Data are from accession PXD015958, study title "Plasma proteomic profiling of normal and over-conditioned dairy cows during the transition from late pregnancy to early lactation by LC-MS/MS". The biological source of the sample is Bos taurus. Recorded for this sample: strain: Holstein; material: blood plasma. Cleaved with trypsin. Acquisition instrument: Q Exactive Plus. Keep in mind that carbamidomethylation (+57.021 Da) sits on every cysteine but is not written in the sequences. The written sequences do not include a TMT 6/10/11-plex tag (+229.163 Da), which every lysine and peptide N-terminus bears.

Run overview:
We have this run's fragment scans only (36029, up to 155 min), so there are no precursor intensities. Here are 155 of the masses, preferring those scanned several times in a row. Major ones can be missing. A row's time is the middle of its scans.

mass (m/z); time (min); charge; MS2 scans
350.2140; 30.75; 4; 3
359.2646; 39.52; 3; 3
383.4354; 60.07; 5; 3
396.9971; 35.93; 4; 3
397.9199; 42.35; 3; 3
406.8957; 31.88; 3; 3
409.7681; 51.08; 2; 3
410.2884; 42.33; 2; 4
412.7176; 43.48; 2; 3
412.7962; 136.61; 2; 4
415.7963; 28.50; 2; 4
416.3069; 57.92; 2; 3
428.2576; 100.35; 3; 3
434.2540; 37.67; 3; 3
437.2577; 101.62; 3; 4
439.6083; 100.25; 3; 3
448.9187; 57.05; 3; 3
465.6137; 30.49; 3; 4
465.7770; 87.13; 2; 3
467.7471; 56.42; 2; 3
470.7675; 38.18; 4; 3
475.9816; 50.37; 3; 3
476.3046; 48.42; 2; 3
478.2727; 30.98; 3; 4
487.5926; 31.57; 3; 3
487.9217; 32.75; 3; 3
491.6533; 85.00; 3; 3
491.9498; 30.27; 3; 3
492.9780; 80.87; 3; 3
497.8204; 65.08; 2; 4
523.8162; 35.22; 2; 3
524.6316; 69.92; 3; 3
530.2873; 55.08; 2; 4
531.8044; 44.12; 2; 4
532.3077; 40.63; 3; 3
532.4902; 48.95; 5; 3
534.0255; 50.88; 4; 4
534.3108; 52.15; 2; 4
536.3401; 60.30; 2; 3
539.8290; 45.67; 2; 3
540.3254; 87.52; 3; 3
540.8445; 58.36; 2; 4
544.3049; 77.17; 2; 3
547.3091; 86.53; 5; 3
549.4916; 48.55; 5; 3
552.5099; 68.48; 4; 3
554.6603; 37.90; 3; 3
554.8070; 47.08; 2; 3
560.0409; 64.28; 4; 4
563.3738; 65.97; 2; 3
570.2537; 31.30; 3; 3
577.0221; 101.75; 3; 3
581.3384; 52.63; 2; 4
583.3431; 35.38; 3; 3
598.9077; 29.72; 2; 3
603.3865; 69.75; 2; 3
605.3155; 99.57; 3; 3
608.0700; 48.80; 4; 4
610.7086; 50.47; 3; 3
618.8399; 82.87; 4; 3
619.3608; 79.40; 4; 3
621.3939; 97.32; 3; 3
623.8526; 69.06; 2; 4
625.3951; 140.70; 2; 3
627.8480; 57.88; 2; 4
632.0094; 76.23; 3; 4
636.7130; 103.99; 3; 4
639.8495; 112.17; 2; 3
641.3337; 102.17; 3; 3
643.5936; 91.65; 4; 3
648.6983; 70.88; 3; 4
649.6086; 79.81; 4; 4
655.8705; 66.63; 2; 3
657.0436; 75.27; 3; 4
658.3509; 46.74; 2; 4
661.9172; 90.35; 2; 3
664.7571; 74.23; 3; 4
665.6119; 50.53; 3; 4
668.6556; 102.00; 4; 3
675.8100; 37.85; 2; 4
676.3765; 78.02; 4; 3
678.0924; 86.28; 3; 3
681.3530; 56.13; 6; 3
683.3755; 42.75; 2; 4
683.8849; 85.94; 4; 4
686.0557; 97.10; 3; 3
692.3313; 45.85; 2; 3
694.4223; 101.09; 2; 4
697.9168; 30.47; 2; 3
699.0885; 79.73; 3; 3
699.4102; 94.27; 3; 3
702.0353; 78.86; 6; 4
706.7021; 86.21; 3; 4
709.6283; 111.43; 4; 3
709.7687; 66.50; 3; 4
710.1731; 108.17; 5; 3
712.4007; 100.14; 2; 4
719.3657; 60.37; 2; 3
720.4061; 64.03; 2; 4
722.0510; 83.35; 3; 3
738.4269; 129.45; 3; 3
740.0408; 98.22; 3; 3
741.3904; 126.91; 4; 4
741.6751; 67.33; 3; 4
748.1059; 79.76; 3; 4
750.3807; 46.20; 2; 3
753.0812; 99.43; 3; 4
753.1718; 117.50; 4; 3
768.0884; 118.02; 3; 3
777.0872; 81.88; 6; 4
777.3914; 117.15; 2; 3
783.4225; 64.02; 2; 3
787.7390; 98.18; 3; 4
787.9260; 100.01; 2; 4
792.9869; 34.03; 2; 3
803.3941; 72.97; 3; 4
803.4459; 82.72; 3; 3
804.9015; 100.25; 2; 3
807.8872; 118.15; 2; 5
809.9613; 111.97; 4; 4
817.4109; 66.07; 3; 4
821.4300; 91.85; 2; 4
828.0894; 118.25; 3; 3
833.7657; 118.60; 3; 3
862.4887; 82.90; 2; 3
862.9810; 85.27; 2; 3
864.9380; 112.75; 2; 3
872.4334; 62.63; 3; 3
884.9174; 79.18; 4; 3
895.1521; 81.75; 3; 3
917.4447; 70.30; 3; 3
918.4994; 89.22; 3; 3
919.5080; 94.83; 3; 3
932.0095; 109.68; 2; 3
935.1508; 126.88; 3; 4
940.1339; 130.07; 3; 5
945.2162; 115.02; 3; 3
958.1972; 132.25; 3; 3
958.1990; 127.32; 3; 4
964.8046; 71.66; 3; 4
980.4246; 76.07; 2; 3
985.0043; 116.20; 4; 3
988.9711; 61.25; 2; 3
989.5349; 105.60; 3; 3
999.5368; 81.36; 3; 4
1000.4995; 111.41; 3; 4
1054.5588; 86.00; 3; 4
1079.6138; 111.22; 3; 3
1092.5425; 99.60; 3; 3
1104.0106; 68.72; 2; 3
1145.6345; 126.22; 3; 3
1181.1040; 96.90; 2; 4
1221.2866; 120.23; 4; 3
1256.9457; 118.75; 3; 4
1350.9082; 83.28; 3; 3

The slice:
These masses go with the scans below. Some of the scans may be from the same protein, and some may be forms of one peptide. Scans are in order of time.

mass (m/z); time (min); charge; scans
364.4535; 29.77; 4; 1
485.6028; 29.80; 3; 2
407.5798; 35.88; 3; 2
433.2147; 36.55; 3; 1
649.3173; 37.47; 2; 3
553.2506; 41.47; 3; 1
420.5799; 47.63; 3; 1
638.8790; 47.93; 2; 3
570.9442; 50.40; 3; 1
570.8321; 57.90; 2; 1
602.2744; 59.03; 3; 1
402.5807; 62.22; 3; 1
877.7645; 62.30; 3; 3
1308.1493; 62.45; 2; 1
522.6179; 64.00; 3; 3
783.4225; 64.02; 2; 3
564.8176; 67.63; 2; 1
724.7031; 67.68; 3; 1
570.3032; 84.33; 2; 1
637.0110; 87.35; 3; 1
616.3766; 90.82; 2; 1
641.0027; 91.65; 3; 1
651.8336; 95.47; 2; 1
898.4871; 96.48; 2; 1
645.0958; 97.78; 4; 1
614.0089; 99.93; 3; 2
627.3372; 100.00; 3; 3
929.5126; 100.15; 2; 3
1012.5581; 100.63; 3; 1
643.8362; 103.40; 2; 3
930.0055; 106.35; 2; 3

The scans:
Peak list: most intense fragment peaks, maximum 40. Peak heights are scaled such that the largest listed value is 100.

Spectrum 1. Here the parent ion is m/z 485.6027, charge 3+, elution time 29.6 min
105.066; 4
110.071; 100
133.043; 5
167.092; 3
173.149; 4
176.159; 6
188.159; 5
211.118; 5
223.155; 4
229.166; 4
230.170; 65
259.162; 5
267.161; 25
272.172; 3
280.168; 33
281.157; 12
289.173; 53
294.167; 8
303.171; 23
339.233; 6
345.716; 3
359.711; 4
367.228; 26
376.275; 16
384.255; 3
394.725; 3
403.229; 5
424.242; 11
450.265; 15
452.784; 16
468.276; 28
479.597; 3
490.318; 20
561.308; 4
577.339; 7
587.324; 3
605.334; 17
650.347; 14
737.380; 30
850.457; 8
Likeliest peptide: HTHLSCNK
Certainty: 0.99
Peak assignments: 376.275 (y1 +K); 490.318 (y2 +N); 650.347 (y3 +C); 737.380 (y4 +S); 850.457 (y5 +L); 367.228 (b1 +H); 468.276 (b2 +T); 605.334 (b3 +H); 303.171 (b3^2); 359.711 (b4^2 +L); 403.229 (b5^2 +S); 450.265 (b2-H2O); 587.324 (b3-H2O); 294.167 (b3-H2O^2); 339.233 (a1); 577.339 (a3); 479.597 (precursor-H2O^3); 110.071 (imm. H); 133.043 (imm. C(cam)); 230.170 (whole tag)

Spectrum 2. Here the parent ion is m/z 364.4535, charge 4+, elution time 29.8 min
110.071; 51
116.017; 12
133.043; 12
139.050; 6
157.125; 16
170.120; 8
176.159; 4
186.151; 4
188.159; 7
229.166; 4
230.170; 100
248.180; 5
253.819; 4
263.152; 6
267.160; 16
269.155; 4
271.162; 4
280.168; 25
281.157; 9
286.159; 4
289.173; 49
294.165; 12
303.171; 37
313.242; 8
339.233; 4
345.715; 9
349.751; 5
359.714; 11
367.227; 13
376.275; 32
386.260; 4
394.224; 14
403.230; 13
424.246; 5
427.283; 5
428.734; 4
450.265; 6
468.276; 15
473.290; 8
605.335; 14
The same neutral mass as scan 1, in a different charge state and at about the same time. Shared peaks include scan 1's b1, b2, b3, b3^2, b4^2, b5^2 and y1.
Likeliest peptide: HTHLSCNK
Certainty: 0.99
Peak assignments: 376.275 (y1 +K); 367.227 (b1 +H); 468.276 (b2 +T); 605.335 (b3 +H); 303.171 (b3^2); 359.714 (b4^2 +L); 403.230 (b5^2 +S); 269.155 (b5^3); 473.290 (y2-NH3); 450.265 (b2-H2O); 294.165 (b3-H2O^2); 394.224 (b5-H2O^2); 339.233 (a1); 110.071 (imm. H); 133.043 (imm. C(cam)); 230.170 (whole tag)

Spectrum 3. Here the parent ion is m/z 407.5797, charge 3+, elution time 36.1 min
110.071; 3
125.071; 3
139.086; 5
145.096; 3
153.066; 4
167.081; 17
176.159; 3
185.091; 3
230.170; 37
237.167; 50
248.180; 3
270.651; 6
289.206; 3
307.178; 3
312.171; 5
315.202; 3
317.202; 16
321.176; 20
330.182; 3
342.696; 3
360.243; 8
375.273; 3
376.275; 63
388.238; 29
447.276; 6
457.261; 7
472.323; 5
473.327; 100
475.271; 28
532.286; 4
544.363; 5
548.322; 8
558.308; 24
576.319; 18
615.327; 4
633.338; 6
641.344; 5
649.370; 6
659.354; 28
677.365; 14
Likeliest peptide: SGVCIPK as its M+2 isotope
Certainty: 0.70
Lower-ranked matches: other [0.30]
Peak assignments: 376.275 (y1 +K); 473.327 (y2 +P); 237.167 (y2^2); 317.202 (b1 +S); 289.206 (a1); 230.170 (whole tag)

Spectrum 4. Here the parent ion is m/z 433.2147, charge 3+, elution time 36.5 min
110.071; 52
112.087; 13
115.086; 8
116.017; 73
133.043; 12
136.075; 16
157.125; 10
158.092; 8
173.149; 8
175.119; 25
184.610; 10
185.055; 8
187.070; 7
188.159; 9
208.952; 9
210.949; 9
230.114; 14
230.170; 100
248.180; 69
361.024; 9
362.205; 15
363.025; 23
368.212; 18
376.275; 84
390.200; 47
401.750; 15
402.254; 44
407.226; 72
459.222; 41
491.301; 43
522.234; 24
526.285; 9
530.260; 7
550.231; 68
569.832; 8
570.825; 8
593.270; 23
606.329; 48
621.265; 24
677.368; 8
Likeliest peptide: CCAADDK
Certainty: 0.99
Peak assignments: 376.275 (y1 +K); 491.301 (y2 +D); 606.329 (y3 +D); 677.368 (y4 +A); 390.200 (b1 +C); 550.231 (b2 +C); 621.265 (b3 +A); 362.205 (a1); 522.234 (a2); 593.270 (a3); 133.043 (imm. C(cam)); 230.170 (whole tag)

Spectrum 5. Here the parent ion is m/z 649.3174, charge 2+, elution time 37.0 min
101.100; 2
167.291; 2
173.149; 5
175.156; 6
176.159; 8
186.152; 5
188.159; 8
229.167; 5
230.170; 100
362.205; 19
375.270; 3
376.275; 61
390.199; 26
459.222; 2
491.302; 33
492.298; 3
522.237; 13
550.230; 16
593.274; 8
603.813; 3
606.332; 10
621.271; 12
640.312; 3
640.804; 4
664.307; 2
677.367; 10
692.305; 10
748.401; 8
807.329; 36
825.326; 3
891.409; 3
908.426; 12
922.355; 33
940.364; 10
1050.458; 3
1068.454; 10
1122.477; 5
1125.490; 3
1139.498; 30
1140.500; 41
The same neutral mass as scan 4, in a different charge state and at about the same time. Recurring here: that scan's b1, b2, b3, y1, y2, y3 and y4.
Likeliest peptide: CCAADDK
Certainty: 0.99
Peak assignments: 376.275 (y1 +K); 491.302 (y2 +D); 606.332 (y3 +D); 677.367 (y4 +A); 748.401 (y5 +A); 908.426 (y6 +C); 390.199 (b1 +C); 550.230 (b2 +C); 621.271 (b3 +A); 692.305 (b4 +A); 807.329 (b5 +D); 922.355 (b6 +D); 891.409 (y6-NH3); 362.205 (a1); 522.237 (a2); 593.274 (a3); 664.307 (a4); 640.312 (precursor-H2O^2); 640.804 (precursor-NH3^2); 230.170 (whole tag)

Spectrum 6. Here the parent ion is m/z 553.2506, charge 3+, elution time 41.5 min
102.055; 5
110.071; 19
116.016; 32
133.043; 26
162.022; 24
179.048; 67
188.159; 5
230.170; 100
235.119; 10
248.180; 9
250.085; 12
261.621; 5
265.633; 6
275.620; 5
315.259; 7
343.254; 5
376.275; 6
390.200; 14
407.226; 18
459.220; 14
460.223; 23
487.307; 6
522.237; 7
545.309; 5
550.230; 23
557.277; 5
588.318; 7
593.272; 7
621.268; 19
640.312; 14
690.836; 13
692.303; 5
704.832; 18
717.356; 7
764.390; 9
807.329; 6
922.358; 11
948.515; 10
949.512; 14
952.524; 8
Relative to scan 4, the neutral mass is about 360.11 Da heavier. The peaks in common include scan 4's b1, b2 and b3.
Likeliest peptide: CCAADDKEAC
Certainty: 0.99
Peak assignments: 179.048 (y1 +C); 250.085 (y2 +A); 390.200 (b1 +C); 550.230 (b2 +C); 621.268 (b3 +A); 692.303 (b4 +A); 807.329 (b5 +D); 922.358 (b6 +D); 640.312 (b7^2 +K); 704.832 (b8^2 +E); 522.237 (a2); 593.272 (a3); 588.318 (internal DDK); 717.356 (internal DDKE); 102.055 (imm. E); 133.043 (imm. C(cam)); 230.170 (whole tag)

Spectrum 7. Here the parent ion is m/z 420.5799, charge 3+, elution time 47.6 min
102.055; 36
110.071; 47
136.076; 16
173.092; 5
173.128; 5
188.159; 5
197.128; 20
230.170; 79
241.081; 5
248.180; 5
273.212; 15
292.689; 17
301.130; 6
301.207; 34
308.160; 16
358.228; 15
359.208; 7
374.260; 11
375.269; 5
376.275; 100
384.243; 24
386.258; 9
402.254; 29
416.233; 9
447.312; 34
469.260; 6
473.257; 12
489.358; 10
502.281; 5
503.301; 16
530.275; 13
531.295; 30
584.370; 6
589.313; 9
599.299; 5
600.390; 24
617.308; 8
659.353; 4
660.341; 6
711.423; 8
Likeliest peptide: ATEEQ(-nh3)LK
Certainty: 0.90
Peak assignments: 376.275 (y1 +K); 489.358 (y2 +L); 600.390 (y3 +Q(-nh3)); 301.207 (b1 +A); 402.254 (b2 +T); 531.295 (b3 +E); 660.341 (b4 +E); 711.423 (y4-H2O); 384.243 (b2-H2O); 273.212 (a1); 374.260 (a2); 503.301 (a3); 241.081 (internal EQ(-nh3)); 102.055 (imm. E); 230.170 (whole tag)

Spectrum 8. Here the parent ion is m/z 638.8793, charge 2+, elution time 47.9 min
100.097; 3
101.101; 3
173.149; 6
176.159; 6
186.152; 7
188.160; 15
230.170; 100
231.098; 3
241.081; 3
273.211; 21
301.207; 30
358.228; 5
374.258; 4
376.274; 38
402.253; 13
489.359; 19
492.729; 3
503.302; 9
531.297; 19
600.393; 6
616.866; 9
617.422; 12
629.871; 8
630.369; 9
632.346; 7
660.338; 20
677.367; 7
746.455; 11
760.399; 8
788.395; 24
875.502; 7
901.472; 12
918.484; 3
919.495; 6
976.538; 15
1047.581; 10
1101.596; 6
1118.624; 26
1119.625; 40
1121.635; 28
Against scan 7, this peptide measures about 17.03 Da heavier. The peaks in common include scan 7's b1, b2, b3, b4, y1 and y2. Shifted by that mass: scan 7's y3 to 617.422.
Likeliest peptide: ATEEQLK
Certainty: 0.99
Peak assignments: 376.274 (y1 +K); 489.359 (y2 +L); 617.422 (y3 +Q); 746.455 (y4 +E); 875.502 (y5 +E); 976.538 (y6 +T); 301.207 (b1 +A); 402.253 (b2 +T); 531.297 (b3 +E); 660.338 (b4 +E); 788.395 (b5 +Q); 901.472 (b6 +L); 600.393 (y3-NH3); 273.211 (a1); 374.258 (a2); 503.302 (a3); 632.346 (a4); 760.399 (a5); 629.871 (precursor-H2O^2); 630.369 (precursor-NH3^2); 231.098 (internal TE); 230.170 (whole tag)

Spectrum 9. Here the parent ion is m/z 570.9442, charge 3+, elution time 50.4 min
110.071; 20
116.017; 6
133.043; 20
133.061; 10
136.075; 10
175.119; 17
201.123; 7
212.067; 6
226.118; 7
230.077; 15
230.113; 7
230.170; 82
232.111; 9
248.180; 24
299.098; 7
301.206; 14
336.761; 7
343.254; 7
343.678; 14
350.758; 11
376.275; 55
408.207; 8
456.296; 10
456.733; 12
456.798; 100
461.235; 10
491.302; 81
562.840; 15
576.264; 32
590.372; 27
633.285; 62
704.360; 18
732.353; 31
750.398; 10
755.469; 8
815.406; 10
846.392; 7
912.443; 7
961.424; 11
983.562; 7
Likeliest peptide: ACDGVNDCVDK
Certainty: 0.99
Peak assignments: 376.275 (y1 +K); 491.302 (y2 +D); 590.372 (y3 +V); 750.398 (y4 +C); 301.206 (b1 +A); 461.235 (b2 +C); 576.264 (b3 +D); 633.285 (b4 +G); 732.353 (b5 +V); 846.392 (b6 +N); 961.424 (b7 +D); 704.360 (a5); 230.077 (internal ND); 133.043 (imm. C(cam)); 230.170 (whole tag)

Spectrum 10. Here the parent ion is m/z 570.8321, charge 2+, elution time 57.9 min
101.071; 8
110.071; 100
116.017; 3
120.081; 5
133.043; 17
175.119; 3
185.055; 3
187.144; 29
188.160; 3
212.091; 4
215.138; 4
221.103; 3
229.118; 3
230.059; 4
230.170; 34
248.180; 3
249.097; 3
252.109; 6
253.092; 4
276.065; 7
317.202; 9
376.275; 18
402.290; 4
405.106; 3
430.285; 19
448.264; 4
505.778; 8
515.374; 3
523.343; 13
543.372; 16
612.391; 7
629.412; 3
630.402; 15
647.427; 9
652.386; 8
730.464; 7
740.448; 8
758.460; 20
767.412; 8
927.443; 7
Likeliest peptide: SLISQHNI
Certainty: 0.99
Peak assignments: 317.202 (b1 +S); 430.285 (b2 +L); 543.372 (b3 +I); 630.402 (b4 +S); 758.460 (b5 +Q); 448.264 (b6^2 +H); 229.118 (y2-NH3); 612.391 (b4-H2O); 740.448 (b5-H2O); 402.290 (a2); 515.374 (a3); 730.464 (a5); 252.109 (internal HN); 101.071 (imm. Q); 110.071 (imm. H); 230.170 (whole tag)

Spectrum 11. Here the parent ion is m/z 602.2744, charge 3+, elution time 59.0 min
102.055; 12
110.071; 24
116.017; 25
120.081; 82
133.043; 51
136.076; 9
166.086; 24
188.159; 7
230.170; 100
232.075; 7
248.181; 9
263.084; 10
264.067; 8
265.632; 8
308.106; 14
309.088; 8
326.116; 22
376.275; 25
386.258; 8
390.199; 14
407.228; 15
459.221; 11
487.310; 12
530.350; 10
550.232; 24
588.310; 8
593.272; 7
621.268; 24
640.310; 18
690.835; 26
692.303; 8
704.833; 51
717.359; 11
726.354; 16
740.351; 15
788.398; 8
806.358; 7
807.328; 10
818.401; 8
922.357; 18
Relative to scan 6, the neutral mass is about 147.07 Da heavier. Shared peaks include that scan's b1, b2, b3, b4, b5, b6, b7^2 and b8^2. Shifted by that mass: scan 6's y1 to 326.116 (y2 here).
Likeliest peptide: CCAADDKEACF
Certainty: 0.99
Peak assignments: 166.086 (y1 +F); 326.116 (y2 +C); 390.199 (b1 +C); 550.232 (b2 +C); 621.268 (b3 +A); 692.303 (b4 +A); 807.328 (b5 +D); 922.357 (b6 +D); 640.310 (b7^2 +K); 704.833 (b8^2 +E); 740.351 (b9^2 +A); 308.106 (y2-H2O); 593.272 (a3); 232.075 (internal CA); 487.310 (internal KE); 717.359 (internal DDKE); 102.055 (imm. E); 120.081 (imm. F); 133.043 (imm. C(cam)); 230.170 (whole tag)

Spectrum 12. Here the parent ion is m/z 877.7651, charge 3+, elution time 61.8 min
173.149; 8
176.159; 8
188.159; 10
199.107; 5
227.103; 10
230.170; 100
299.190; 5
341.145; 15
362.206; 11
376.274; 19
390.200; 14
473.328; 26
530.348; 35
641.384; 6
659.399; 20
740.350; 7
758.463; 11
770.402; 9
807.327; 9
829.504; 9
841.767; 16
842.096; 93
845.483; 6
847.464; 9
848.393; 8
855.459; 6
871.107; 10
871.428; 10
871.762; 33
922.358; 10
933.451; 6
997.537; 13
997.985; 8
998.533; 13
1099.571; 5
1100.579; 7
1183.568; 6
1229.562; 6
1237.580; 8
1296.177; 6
Likeliest peptide: unassigned

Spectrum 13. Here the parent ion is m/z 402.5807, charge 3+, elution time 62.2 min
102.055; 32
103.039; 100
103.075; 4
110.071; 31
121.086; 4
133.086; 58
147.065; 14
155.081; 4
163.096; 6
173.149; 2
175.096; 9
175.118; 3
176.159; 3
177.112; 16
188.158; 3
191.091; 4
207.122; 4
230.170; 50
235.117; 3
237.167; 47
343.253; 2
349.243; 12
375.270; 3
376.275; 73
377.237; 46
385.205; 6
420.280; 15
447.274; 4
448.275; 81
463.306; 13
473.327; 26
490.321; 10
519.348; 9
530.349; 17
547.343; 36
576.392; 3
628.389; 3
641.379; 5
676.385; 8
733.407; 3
Likeliest peptide: FAVEGPK
Certainty: 0.99
Peak assignments: 376.275 (y1 +K); 473.327 (y2 +P); 237.167 (y2^2); 530.349 (y3 +G); 377.237 (b1 +F); 448.275 (b2 +A); 547.343 (b3 +V); 676.385 (b4 +E); 733.407 (b5 +G); 641.379 (y4-H2O); 349.243 (a1); 420.280 (a2); 519.348 (a3); 155.081 (internal GP); 102.055 (imm. E); 230.170 (whole tag)

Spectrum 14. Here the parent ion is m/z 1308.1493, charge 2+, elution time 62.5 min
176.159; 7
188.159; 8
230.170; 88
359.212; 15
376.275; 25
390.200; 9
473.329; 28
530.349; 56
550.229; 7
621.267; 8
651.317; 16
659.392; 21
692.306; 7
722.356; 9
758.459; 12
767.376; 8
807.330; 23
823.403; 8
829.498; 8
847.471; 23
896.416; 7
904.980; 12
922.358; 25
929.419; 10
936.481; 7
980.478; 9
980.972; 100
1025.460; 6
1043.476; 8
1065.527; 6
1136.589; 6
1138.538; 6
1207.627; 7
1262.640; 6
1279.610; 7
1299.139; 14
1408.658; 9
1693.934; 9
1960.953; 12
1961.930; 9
Compared with scan 11, this peptide measures about 810.48 Da heavier. Recurring here: that scan's b1, b2, b3, b4, b5 and b6. Shifted by that mass: scan 11's y2 to 1136.589 (y8 here).
Likeliest peptide: CCAADDKEACFAVEGPK
Certainty: 0.99
Peak assignments: 376.275 (y1 +K); 473.329 (y2 +P); 530.349 (y3 +G); 659.392 (y4 +E); 758.459 (y5 +V); 829.498 (y6 +A); 1136.589 (y8 +CF); 1207.627 (y9 +A); 1693.934 (y11 +KE); 847.471 (y11^2); 904.980 (y12^2 +D); 390.200 (b1 +C); 550.229 (b2 +C); 621.267 (b3 +A); 692.306 (b4 +A); 807.330 (b5 +D); 922.358 (b6 +D); 1279.610 (b7 +K); 1408.658 (b8 +E); 929.419 (b12^2); 1043.476 (b14^2 +VE); 1299.139 (precursor-H2O^2); 230.170 (whole tag)

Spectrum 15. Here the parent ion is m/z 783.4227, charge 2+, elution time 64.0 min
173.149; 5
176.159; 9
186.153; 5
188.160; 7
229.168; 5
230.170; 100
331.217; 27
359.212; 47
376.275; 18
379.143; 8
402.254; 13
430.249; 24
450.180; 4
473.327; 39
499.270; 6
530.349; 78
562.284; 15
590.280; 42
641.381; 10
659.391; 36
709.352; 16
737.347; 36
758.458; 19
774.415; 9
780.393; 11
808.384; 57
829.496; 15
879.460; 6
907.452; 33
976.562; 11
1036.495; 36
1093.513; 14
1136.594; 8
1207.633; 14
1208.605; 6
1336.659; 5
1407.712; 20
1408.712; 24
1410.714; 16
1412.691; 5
Relative to scan 13, this peptide measures about 360.11 Da heavier. Shared peaks include scan 13's y1, y2 and y3. Shifted by that mass: that scan's b1 to 737.347 (b4 here), b2 to 808.384 (b5 here), b3 to 907.452 (b6 here), b4 to 1036.495 (b7 here), b5 to 1093.513 (b8 here).
Likeliest peptide: EACFAVEGPK
Certainty: 0.99
Peak assignments: 376.275 (y1 +K); 473.327 (y2 +P); 530.349 (y3 +G); 659.391 (y4 +E); 758.458 (y5 +V); 829.496 (y6 +A); 976.562 (y7 +F); 1136.594 (y8 +C); 1207.633 (y9 +A); 359.212 (b1 +E); 430.249 (b2 +A); 590.280 (b3 +C); 737.347 (b4 +F); 808.384 (b5 +A); 907.452 (b6 +V); 1036.495 (b7 +E); 1093.513 (b8 +G); 641.381 (y4-H2O); 331.217 (a1); 402.254 (a2); 562.284 (a3); 709.352 (a4); 780.393 (a5); 879.460 (a6); 774.415 (precursor-H2O^2); 379.143 (internal ACF); 450.180 (internal ACFA); 230.170 (whole tag)

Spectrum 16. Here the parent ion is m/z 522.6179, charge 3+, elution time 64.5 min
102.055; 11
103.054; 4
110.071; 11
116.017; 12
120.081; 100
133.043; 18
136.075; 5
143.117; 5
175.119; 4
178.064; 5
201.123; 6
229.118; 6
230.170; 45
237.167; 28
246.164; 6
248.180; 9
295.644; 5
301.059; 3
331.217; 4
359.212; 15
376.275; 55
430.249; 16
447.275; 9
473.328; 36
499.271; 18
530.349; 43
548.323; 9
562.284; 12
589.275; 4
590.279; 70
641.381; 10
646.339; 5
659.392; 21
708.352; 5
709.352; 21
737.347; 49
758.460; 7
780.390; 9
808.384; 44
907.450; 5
The same neutral mass as scan 15, in a different charge state. Recurring here: that scan's b4, b5, b6, y1, y2, y3, y4 and y5.
Likeliest peptide: EACFAVEGPK
Certainty: 0.99
Peak assignments: 376.275 (y1 +K); 473.328 (y2 +P); 237.167 (y2^2); 530.349 (y3 +G); 659.392 (y4 +E); 758.460 (y5 +V); 359.212 (b1 +E); 430.249 (b2 +A); 590.279 (b3 +C); 737.347 (b4 +F); 808.384 (b5 +A); 907.450 (b6 +V); 641.381 (y4-H2O); 331.217 (a1); 562.284 (a3); 709.352 (a4); 780.390 (a5); 201.123 (internal VE-CO); 229.118 (internal VE); 102.055 (imm. E); 120.081 (imm. F); 133.043 (imm. C(cam)); 230.170 (whole tag)

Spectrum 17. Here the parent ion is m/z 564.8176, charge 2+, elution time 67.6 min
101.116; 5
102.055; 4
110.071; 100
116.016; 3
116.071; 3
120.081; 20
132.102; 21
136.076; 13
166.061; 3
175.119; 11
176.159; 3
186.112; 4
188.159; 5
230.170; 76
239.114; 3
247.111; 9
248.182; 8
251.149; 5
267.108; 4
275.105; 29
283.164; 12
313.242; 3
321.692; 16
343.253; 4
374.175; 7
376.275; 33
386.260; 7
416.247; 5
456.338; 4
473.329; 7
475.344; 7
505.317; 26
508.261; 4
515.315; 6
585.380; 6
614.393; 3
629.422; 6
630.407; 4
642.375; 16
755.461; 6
Likeliest peptide: unassigned

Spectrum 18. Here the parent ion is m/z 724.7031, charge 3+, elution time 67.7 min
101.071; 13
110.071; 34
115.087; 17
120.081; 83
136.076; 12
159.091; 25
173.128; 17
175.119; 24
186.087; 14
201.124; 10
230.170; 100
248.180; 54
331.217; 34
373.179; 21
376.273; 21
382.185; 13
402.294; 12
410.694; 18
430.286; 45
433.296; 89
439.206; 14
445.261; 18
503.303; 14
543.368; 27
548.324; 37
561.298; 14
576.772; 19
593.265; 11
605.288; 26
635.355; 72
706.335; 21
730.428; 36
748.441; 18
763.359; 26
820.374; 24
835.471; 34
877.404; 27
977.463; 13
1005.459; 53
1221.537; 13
Likeliest peptide: SGACTGGGQFSVSLSNGK
Certainty: 0.90
Peak assignments: 376.273 (y1 +K); 433.296 (y2 +G); 445.261 (b3 +SGA); 605.288 (b4 +C); 706.335 (b5 +T); 763.359 (b6 +G); 820.374 (b7 +G); 877.404 (b8 +G); 1005.459 (b9 +Q); 730.428 (y5-NH3); 1221.537 (b11-H2O); 977.463 (a9); 101.071 (imm. Q); 120.081 (imm. F); 230.170 (whole tag)

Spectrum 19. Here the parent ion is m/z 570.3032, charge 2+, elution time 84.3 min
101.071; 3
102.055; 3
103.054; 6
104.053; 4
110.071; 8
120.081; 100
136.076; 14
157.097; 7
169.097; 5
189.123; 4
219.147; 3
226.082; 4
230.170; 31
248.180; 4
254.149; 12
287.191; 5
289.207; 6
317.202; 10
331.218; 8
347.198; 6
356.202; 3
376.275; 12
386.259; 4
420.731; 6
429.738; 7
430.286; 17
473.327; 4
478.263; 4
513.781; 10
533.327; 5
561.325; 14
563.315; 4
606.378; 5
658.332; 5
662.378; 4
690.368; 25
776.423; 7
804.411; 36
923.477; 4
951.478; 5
Likeliest peptide: TVMENFVA
Certainty: 0.99
Peak assignments: 189.123 (y2 +VA); 331.218 (b1 +T); 430.286 (b2 +V); 561.325 (b3 +M); 690.368 (b4 +E); 804.411 (b5 +N); 951.478 (b6 +F); 533.327 (a3); 102.055 (imm. E); 104.053 (imm. M); 120.081 (imm. F); 230.170 (whole tag)

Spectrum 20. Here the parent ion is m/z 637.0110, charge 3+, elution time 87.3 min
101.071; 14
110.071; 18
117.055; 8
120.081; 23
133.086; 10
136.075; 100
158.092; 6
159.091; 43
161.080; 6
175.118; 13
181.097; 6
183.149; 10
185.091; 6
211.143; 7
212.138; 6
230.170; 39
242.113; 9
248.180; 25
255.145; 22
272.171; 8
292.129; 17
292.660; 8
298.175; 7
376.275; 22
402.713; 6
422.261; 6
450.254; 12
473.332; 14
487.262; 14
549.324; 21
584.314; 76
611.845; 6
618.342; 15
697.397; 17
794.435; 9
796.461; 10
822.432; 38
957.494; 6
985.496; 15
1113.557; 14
Likeliest peptide: GYVSWYQVIPGSAPR
Certainty: 0.99
Peak assignments: 175.118 (y1 +R); 272.171 (y2 +P); 487.262 (y5 +GSA); 584.314 (y6 +P); 292.660 (y6^2); 697.397 (y7 +I); 796.461 (y8 +V); 450.254 (b2 +GY); 549.324 (b3 +V); 822.432 (b5 +SW); 985.496 (b6 +Y); 1113.557 (b7 +Q); 158.092 (y1-NH3); 255.145 (y2-NH3); 618.342 (b4-H2O); 422.261 (a2); 794.435 (a5); 957.494 (a6); 183.149 (internal IP-CO); 211.143 (internal IP); 242.113 (internal PGS); 292.129 (internal YQ); 101.071 (imm. Q); 136.075 (imm. Y); 159.091 (imm. W); 230.170 (whole tag)

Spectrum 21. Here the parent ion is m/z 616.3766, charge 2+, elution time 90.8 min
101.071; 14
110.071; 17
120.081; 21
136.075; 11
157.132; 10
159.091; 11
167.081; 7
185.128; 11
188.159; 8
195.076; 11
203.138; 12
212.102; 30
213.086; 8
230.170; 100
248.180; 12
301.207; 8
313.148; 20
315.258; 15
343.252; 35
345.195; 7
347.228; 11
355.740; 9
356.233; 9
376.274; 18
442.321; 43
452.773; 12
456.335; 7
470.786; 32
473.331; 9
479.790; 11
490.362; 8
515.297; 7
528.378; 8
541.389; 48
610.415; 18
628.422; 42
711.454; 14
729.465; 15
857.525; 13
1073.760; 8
Likeliest peptide: LVVSTQTALA
Certainty: 0.99
Peak assignments: 203.138 (y2 +LA); 343.252 (b1 +L); 442.321 (b2 +V); 541.389 (b3 +V); 628.422 (b4 +S); 729.465 (b5 +T); 857.525 (b6 +Q); 185.128 (y2-H2O); 610.415 (b4-H2O); 711.454 (b5-H2O); 315.258 (a1); 101.071 (imm. Q); 230.170 (whole tag)

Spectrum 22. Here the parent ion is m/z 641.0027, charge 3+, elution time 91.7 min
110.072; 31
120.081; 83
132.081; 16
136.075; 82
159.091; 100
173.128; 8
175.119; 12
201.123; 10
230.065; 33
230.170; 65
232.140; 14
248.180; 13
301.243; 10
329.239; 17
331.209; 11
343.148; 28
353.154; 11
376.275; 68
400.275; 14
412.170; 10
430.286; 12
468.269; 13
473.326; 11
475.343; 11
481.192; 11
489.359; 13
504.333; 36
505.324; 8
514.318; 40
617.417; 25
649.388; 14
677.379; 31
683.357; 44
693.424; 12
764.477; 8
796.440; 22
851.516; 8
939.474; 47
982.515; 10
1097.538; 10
Likeliest peptide: VANYFDWISQHVGR
Certainty: 0.99
Peak assignments: 175.119 (y1 +R); 232.140 (y2 +G); 331.209 (y3 +V); 468.269 (y4 +H); 683.357 (y6 +SQ); 796.440 (y7 +I); 982.515 (y8 +W); 1097.538 (y9 +D); 329.239 (b1 +V); 400.275 (b2 +A); 514.318 (b3 +N); 677.379 (b4 +Y); 939.474 (b6 +FD); 301.243 (a1); 649.388 (a4); 173.128 (internal IS-CO); 201.123 (internal IS); 353.154 (internal SQH); 110.072 (imm. H); 120.081 (imm. F); 136.075 (imm. Y); 159.091 (imm. W); 230.170 (whole tag)

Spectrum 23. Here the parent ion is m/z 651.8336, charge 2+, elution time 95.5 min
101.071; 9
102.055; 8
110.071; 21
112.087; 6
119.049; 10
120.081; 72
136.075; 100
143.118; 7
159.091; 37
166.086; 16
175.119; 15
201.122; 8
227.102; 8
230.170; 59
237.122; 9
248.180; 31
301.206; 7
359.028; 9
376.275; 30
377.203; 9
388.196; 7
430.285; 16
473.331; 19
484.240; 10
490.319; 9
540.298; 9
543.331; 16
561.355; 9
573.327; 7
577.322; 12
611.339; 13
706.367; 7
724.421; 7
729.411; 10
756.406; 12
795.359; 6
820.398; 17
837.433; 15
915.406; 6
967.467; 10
Likeliest peptide: TVM(ox)ENFVAF
Certainty: 0.99
Peak assignments: 166.086 (y1 +F); 237.122 (y2 +A); 430.285 (b2 +TV); 577.322 (b3 +M(ox)); 706.367 (b4 +E); 820.398 (b5 +N); 967.467 (b6 +F); 756.406 (b5-CH4SO); 102.055 (imm. E); 120.081 (imm. F); 230.170 (whole tag)

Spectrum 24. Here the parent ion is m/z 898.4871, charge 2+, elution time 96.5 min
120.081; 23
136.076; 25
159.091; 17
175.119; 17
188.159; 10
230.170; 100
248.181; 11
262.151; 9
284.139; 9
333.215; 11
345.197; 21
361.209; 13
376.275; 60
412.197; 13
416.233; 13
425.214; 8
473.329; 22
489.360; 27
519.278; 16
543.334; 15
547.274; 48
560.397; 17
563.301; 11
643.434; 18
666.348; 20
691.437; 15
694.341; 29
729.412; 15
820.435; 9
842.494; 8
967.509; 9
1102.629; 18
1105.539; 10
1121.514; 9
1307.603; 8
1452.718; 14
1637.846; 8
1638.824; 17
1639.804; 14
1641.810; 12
Likeliest peptide: MGEFPWQMAIK
Certainty: 0.99
Peak assignments: 376.275 (y1 +K); 489.360 (y2 +I); 560.397 (y3 +A); 691.437 (y4 +M); 1102.629 (y7 +PWQ); 361.209 (b1 +M); 547.274 (b3 +GE); 694.341 (b4 +F); 1105.539 (b7 +PWQ); 1307.603 (b9 +MA); 333.215 (a1); 519.278 (a3); 666.348 (a4); 284.139 (internal PW); 412.197 (internal PWQ); 120.081 (imm. F); 159.091 (imm. W); 230.170 (whole tag)

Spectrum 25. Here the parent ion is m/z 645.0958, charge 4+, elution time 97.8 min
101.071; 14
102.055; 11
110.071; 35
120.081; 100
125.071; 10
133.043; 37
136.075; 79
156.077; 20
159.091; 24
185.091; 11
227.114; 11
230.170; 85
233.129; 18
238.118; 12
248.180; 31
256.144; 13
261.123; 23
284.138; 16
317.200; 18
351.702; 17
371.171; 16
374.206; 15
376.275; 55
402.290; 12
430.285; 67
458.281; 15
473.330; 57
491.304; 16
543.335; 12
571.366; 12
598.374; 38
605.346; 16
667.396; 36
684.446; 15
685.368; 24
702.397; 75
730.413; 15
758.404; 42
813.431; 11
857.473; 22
Likeliest peptide: SIPACVPWSPYLFQPNDK
Certainty: 0.99
Peak assignments: 376.275 (y1 +K); 491.304 (y2 +D); 605.346 (y3 +N); 702.397 (y4 +P); 351.702 (y4^2); 317.200 (b1 +S); 430.285 (b2 +I); 598.374 (b4 +PA); 758.404 (b5 +C); 857.473 (b6 +V); 685.368 (y4-NH3); 813.431 (y5-NH3); 402.290 (a2); 730.413 (a5); 185.091 (internal SP); 233.129 (internal PY-CO); 256.144 (internal PW-CO); 261.123 (internal PY); 284.138 (internal PW); 371.171 (internal PWS); 374.206 (internal PYL); 101.071 (imm. Q); 120.081 (imm. F); 133.043 (imm. C(cam)); 136.075 (imm. Y); 159.091 (imm. W); 230.170 (whole tag)

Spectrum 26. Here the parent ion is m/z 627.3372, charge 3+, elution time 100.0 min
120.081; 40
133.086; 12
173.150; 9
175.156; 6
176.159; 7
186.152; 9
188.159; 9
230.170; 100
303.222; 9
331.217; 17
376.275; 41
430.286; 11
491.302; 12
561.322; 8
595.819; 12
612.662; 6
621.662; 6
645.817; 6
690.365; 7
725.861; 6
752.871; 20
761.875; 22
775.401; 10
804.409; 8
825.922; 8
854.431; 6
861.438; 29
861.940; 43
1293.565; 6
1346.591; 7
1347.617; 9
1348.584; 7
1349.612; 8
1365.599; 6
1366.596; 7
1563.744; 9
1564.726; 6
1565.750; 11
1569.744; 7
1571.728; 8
Likeliest peptide: no reliable match

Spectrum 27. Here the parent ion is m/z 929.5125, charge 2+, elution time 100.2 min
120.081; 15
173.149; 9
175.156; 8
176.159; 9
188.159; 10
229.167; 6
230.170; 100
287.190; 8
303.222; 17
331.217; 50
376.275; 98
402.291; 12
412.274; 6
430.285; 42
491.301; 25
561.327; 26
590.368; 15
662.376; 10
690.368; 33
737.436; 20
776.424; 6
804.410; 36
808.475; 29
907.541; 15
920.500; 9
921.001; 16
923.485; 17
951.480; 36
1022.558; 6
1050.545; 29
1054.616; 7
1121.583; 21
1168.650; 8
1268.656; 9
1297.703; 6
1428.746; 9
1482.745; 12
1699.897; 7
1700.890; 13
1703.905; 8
Compared with scan 19, the neutral mass is about 718.42 Da heavier. Recurring here: that scan's b1, b2, b3, b4, b5 and b6. Moved by the same mass: that scan's y2 to 907.541 (y6 here).
Likeliest peptide: TVMENFVAFVDK
Certainty: 0.99
Peak assignments: 376.275 (y1 +K); 491.301 (y2 +D); 590.368 (y3 +V); 737.436 (y4 +F); 808.475 (y5 +A); 907.541 (y6 +V); 1054.616 (y7 +F); 1168.650 (y8 +N); 1297.703 (y9 +E); 1428.746 (y10 +M); 331.217 (b1 +T); 430.285 (b2 +V); 561.327 (b3 +M); 690.368 (b4 +E); 804.410 (b5 +N); 951.480 (b6 +F); 1050.545 (b7 +V); 1121.583 (b8 +A); 1268.656 (b9 +F); 1482.745 (b11 +VD); 412.274 (b2-H2O); 303.222 (a1); 402.291 (a2); 662.376 (a4); 923.485 (a6); 1022.558 (a7); 920.500 (precursor-H2O^2); 921.001 (precursor-NH3^2); 120.081 (imm. F); 230.170 (whole tag)

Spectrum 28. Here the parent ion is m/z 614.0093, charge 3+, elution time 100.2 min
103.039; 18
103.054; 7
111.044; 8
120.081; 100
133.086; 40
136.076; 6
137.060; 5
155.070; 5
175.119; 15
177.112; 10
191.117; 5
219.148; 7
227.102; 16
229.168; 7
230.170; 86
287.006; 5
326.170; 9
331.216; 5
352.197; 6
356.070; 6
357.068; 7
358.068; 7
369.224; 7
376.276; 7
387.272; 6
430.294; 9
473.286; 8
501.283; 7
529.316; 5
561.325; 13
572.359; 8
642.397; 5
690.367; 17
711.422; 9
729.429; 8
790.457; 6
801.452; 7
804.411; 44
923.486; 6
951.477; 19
Relative to scan 27, the neutral mass is about 18.00 Da lighter. Recurring here: that scan's b1, b3, b4, b5, b6 and y1. Shifted by that mass: that scan's y2 to 473.286, y3 to 572.359, y5 to 790.457.
Likeliest peptide: TVMENFVAFVD(-h2o)K
Certainty: 0.90
Peak assignments: 376.276 (y1 +K); 473.286 (y2 +D(-h2o)); 572.359 (y3 +V); 790.457 (y5 +AF); 331.216 (b1 +T); 561.325 (b3 +VM); 690.367 (b4 +E); 804.411 (b5 +N); 951.477 (b6 +F); 923.486 (a6); 120.081 (imm. F); 230.170 (whole tag)

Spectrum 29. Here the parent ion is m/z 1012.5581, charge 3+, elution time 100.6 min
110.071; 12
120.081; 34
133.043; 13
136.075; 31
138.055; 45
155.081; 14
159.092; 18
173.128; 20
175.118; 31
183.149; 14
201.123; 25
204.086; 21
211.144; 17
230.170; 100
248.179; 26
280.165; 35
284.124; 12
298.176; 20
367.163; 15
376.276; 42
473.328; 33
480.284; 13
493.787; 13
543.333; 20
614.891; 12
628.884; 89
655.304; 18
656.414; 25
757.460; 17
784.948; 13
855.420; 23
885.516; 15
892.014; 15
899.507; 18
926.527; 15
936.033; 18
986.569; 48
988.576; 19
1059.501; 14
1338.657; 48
Likeliest peptide: DVVLTQTPLSLSIIP(ox)GEMASISCK as its M+2 isotope
Certainty: 0.40
Lower-ranked matches: DVVLTQTPLSLSIIPGEM(ox)ASISCK as its M+2 isotope [0.35]; other [0.25]
The fragments leave the site open.
Peak assignments under the best match: 376.276 (y1 +K); 543.333 (b3 +DVV); 656.414 (b4 +L); 757.460 (b5 +T); 885.516 (b6 +Q); 986.569 (b7 +T); 133.043 (imm. C(cam)); 230.170 (whole tag)

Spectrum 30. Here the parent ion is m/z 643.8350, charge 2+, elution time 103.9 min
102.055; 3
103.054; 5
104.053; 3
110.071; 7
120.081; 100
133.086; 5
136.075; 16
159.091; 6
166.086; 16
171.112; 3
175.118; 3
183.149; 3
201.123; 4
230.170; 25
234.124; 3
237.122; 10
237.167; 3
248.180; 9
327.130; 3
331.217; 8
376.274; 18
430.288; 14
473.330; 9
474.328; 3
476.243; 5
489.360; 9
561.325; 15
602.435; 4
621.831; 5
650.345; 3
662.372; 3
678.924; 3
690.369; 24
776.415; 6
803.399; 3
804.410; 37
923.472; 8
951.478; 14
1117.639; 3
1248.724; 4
Relative to scan 23, this peptide measures about 16.00 Da lighter. Recurring here: that scan's b2, y1 and y2. Shifted by that mass: that scan's b3 to 561.325, b4 to 690.369, b5 to 804.410, b6 to 951.478.
Likeliest peptide: TVMENFVAF
Certainty: 0.99
Peak assignments: 166.086 (y1 +F); 237.122 (y2 +A); 331.217 (b1 +T); 430.288 (b2 +V); 561.325 (b3 +M); 690.369 (b4 +E); 804.410 (b5 +N); 951.478 (b6 +F); 662.372 (a4); 776.415 (a5); 171.112 (internal VA); 102.055 (imm. E); 104.053 (imm. M); 120.081 (imm. F); 230.170 (whole tag)

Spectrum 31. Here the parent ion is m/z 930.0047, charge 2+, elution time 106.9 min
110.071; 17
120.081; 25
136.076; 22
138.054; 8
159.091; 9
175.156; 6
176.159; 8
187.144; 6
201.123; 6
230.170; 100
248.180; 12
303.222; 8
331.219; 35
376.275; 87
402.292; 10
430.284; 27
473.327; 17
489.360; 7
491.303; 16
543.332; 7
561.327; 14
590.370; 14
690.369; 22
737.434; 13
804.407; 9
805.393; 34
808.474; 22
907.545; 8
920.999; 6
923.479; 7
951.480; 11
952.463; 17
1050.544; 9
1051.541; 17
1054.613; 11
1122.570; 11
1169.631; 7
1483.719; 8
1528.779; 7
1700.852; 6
Compared with scan 27, the neutral mass is about 0.98 Da heavier. Shared peaks include scan 27's b4, y1, y2, y3, y4, y5, y6 and y7. Shifted by that mass: scan 27's b5 to 805.393, b6 to 952.463, b7 to 1051.541, b8 to 1122.570, b11 to 1483.719.
Likeliest peptide: TVMEN(deam)FVAFVDK
Certainty: 0.99
Peak assignments: 376.275 (y1 +K); 491.303 (y2 +D); 590.370 (y3 +V); 737.434 (y4 +F); 808.474 (y5 +A); 907.545 (y6 +V); 1054.613 (y7 +F); 1169.631 (y8 +N(deam)); 1528.779 (y11 +VME); 331.219 (b1 +T); 430.284 (b2 +V); 561.327 (b3 +M); 690.369 (b4 +E); 805.393 (b5 +N(deam)); 952.463 (b6 +F); 1051.541 (b7 +V); 1122.570 (b8 +A); 1483.719 (b11 +FVD); 303.222 (a1); 402.292 (a2); 920.999 (precursor-H2O^2); 120.081 (imm. F); 230.170 (whole tag)

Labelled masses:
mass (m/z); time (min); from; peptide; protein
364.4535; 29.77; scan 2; HTHLSCNK; CFI
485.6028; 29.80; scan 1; HTHLSCNK; CFI
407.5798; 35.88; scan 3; SGVCIPK as its M+2 isotope (uncertain); CFI, if the peptide is right
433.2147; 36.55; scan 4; CCAADDK; ALB
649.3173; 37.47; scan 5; CCAADDK; ALB
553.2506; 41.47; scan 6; CCAADDKEAC; ALB
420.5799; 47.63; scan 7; ATEEQ(-nh3)LK; ALB (or a close relative)
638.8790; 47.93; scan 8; ATEEQLK; ALB (or a close relative)
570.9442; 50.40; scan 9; ACDGVNDCVDK; CFI
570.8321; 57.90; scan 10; SLISQHNI; CFI
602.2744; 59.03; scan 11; CCAADDKEACF; ALB
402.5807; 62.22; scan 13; FAVEGPK; ALB
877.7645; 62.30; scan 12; unassigned; -
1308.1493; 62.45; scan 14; CCAADDKEACFAVEGPK; ALB
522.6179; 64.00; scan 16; EACFAVEGPK; ALB
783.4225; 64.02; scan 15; EACFAVEGPK; ALB
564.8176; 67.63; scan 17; unassigned; -
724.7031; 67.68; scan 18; SGACTGGGQFSVSLSNGK; CFI
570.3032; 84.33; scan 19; TVMENFVA; ALB
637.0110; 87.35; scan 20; GYVSWYQVIPGSAPR; Ig lamda chain variable region (A0A6B9SBN3)
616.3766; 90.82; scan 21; LVVSTQTALA; ALB
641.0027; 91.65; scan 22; VANYFDWISQHVGR; CFI
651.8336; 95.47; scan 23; TVM(ox)ENFVAF; ALB
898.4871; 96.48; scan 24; MGEFPWQMAIK; CFI
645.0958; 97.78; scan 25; SIPACVPWSPYLFQPNDK; CFI
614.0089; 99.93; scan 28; TVMENFVAFVD(-h2o)K; ALB
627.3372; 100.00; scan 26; unassigned; -
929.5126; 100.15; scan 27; TVMENFVAFVDK; ALB
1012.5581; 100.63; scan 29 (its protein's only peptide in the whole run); DVVLTQTPLSLSIIP(ox)GEMASISCK as its M+2 isotope (only a guess); Ig-like domain-containing protein (A0AAA9TGG0), if the peptide is right (rests on one peptide)
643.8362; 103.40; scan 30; TVMENFVAF; ALB
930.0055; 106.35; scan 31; TVMEN(deam)FVAFVDK; ALB

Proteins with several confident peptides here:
- Scans 1, 2, 9, 10, 18, 22, 24 and 25: 7 peptides of Complement factor I (CFI, A0A3Q1MIF4). These scans cover residues 77-84, 142-159, 275-285, 384-394, 484-501 and 597-618 of its 618 residues. Scan 3 may belong here too.
- Scans 4, 5, 6, 7, 8, 11, 13, 14, 15, 16, 19, 21, 23, 27, 28, 30 and 31: 11 peptides of Albumin (ALB, P02769). These scans cover residues 562-607 of its 607 residues. 1 of the peptides could also come from a close relative.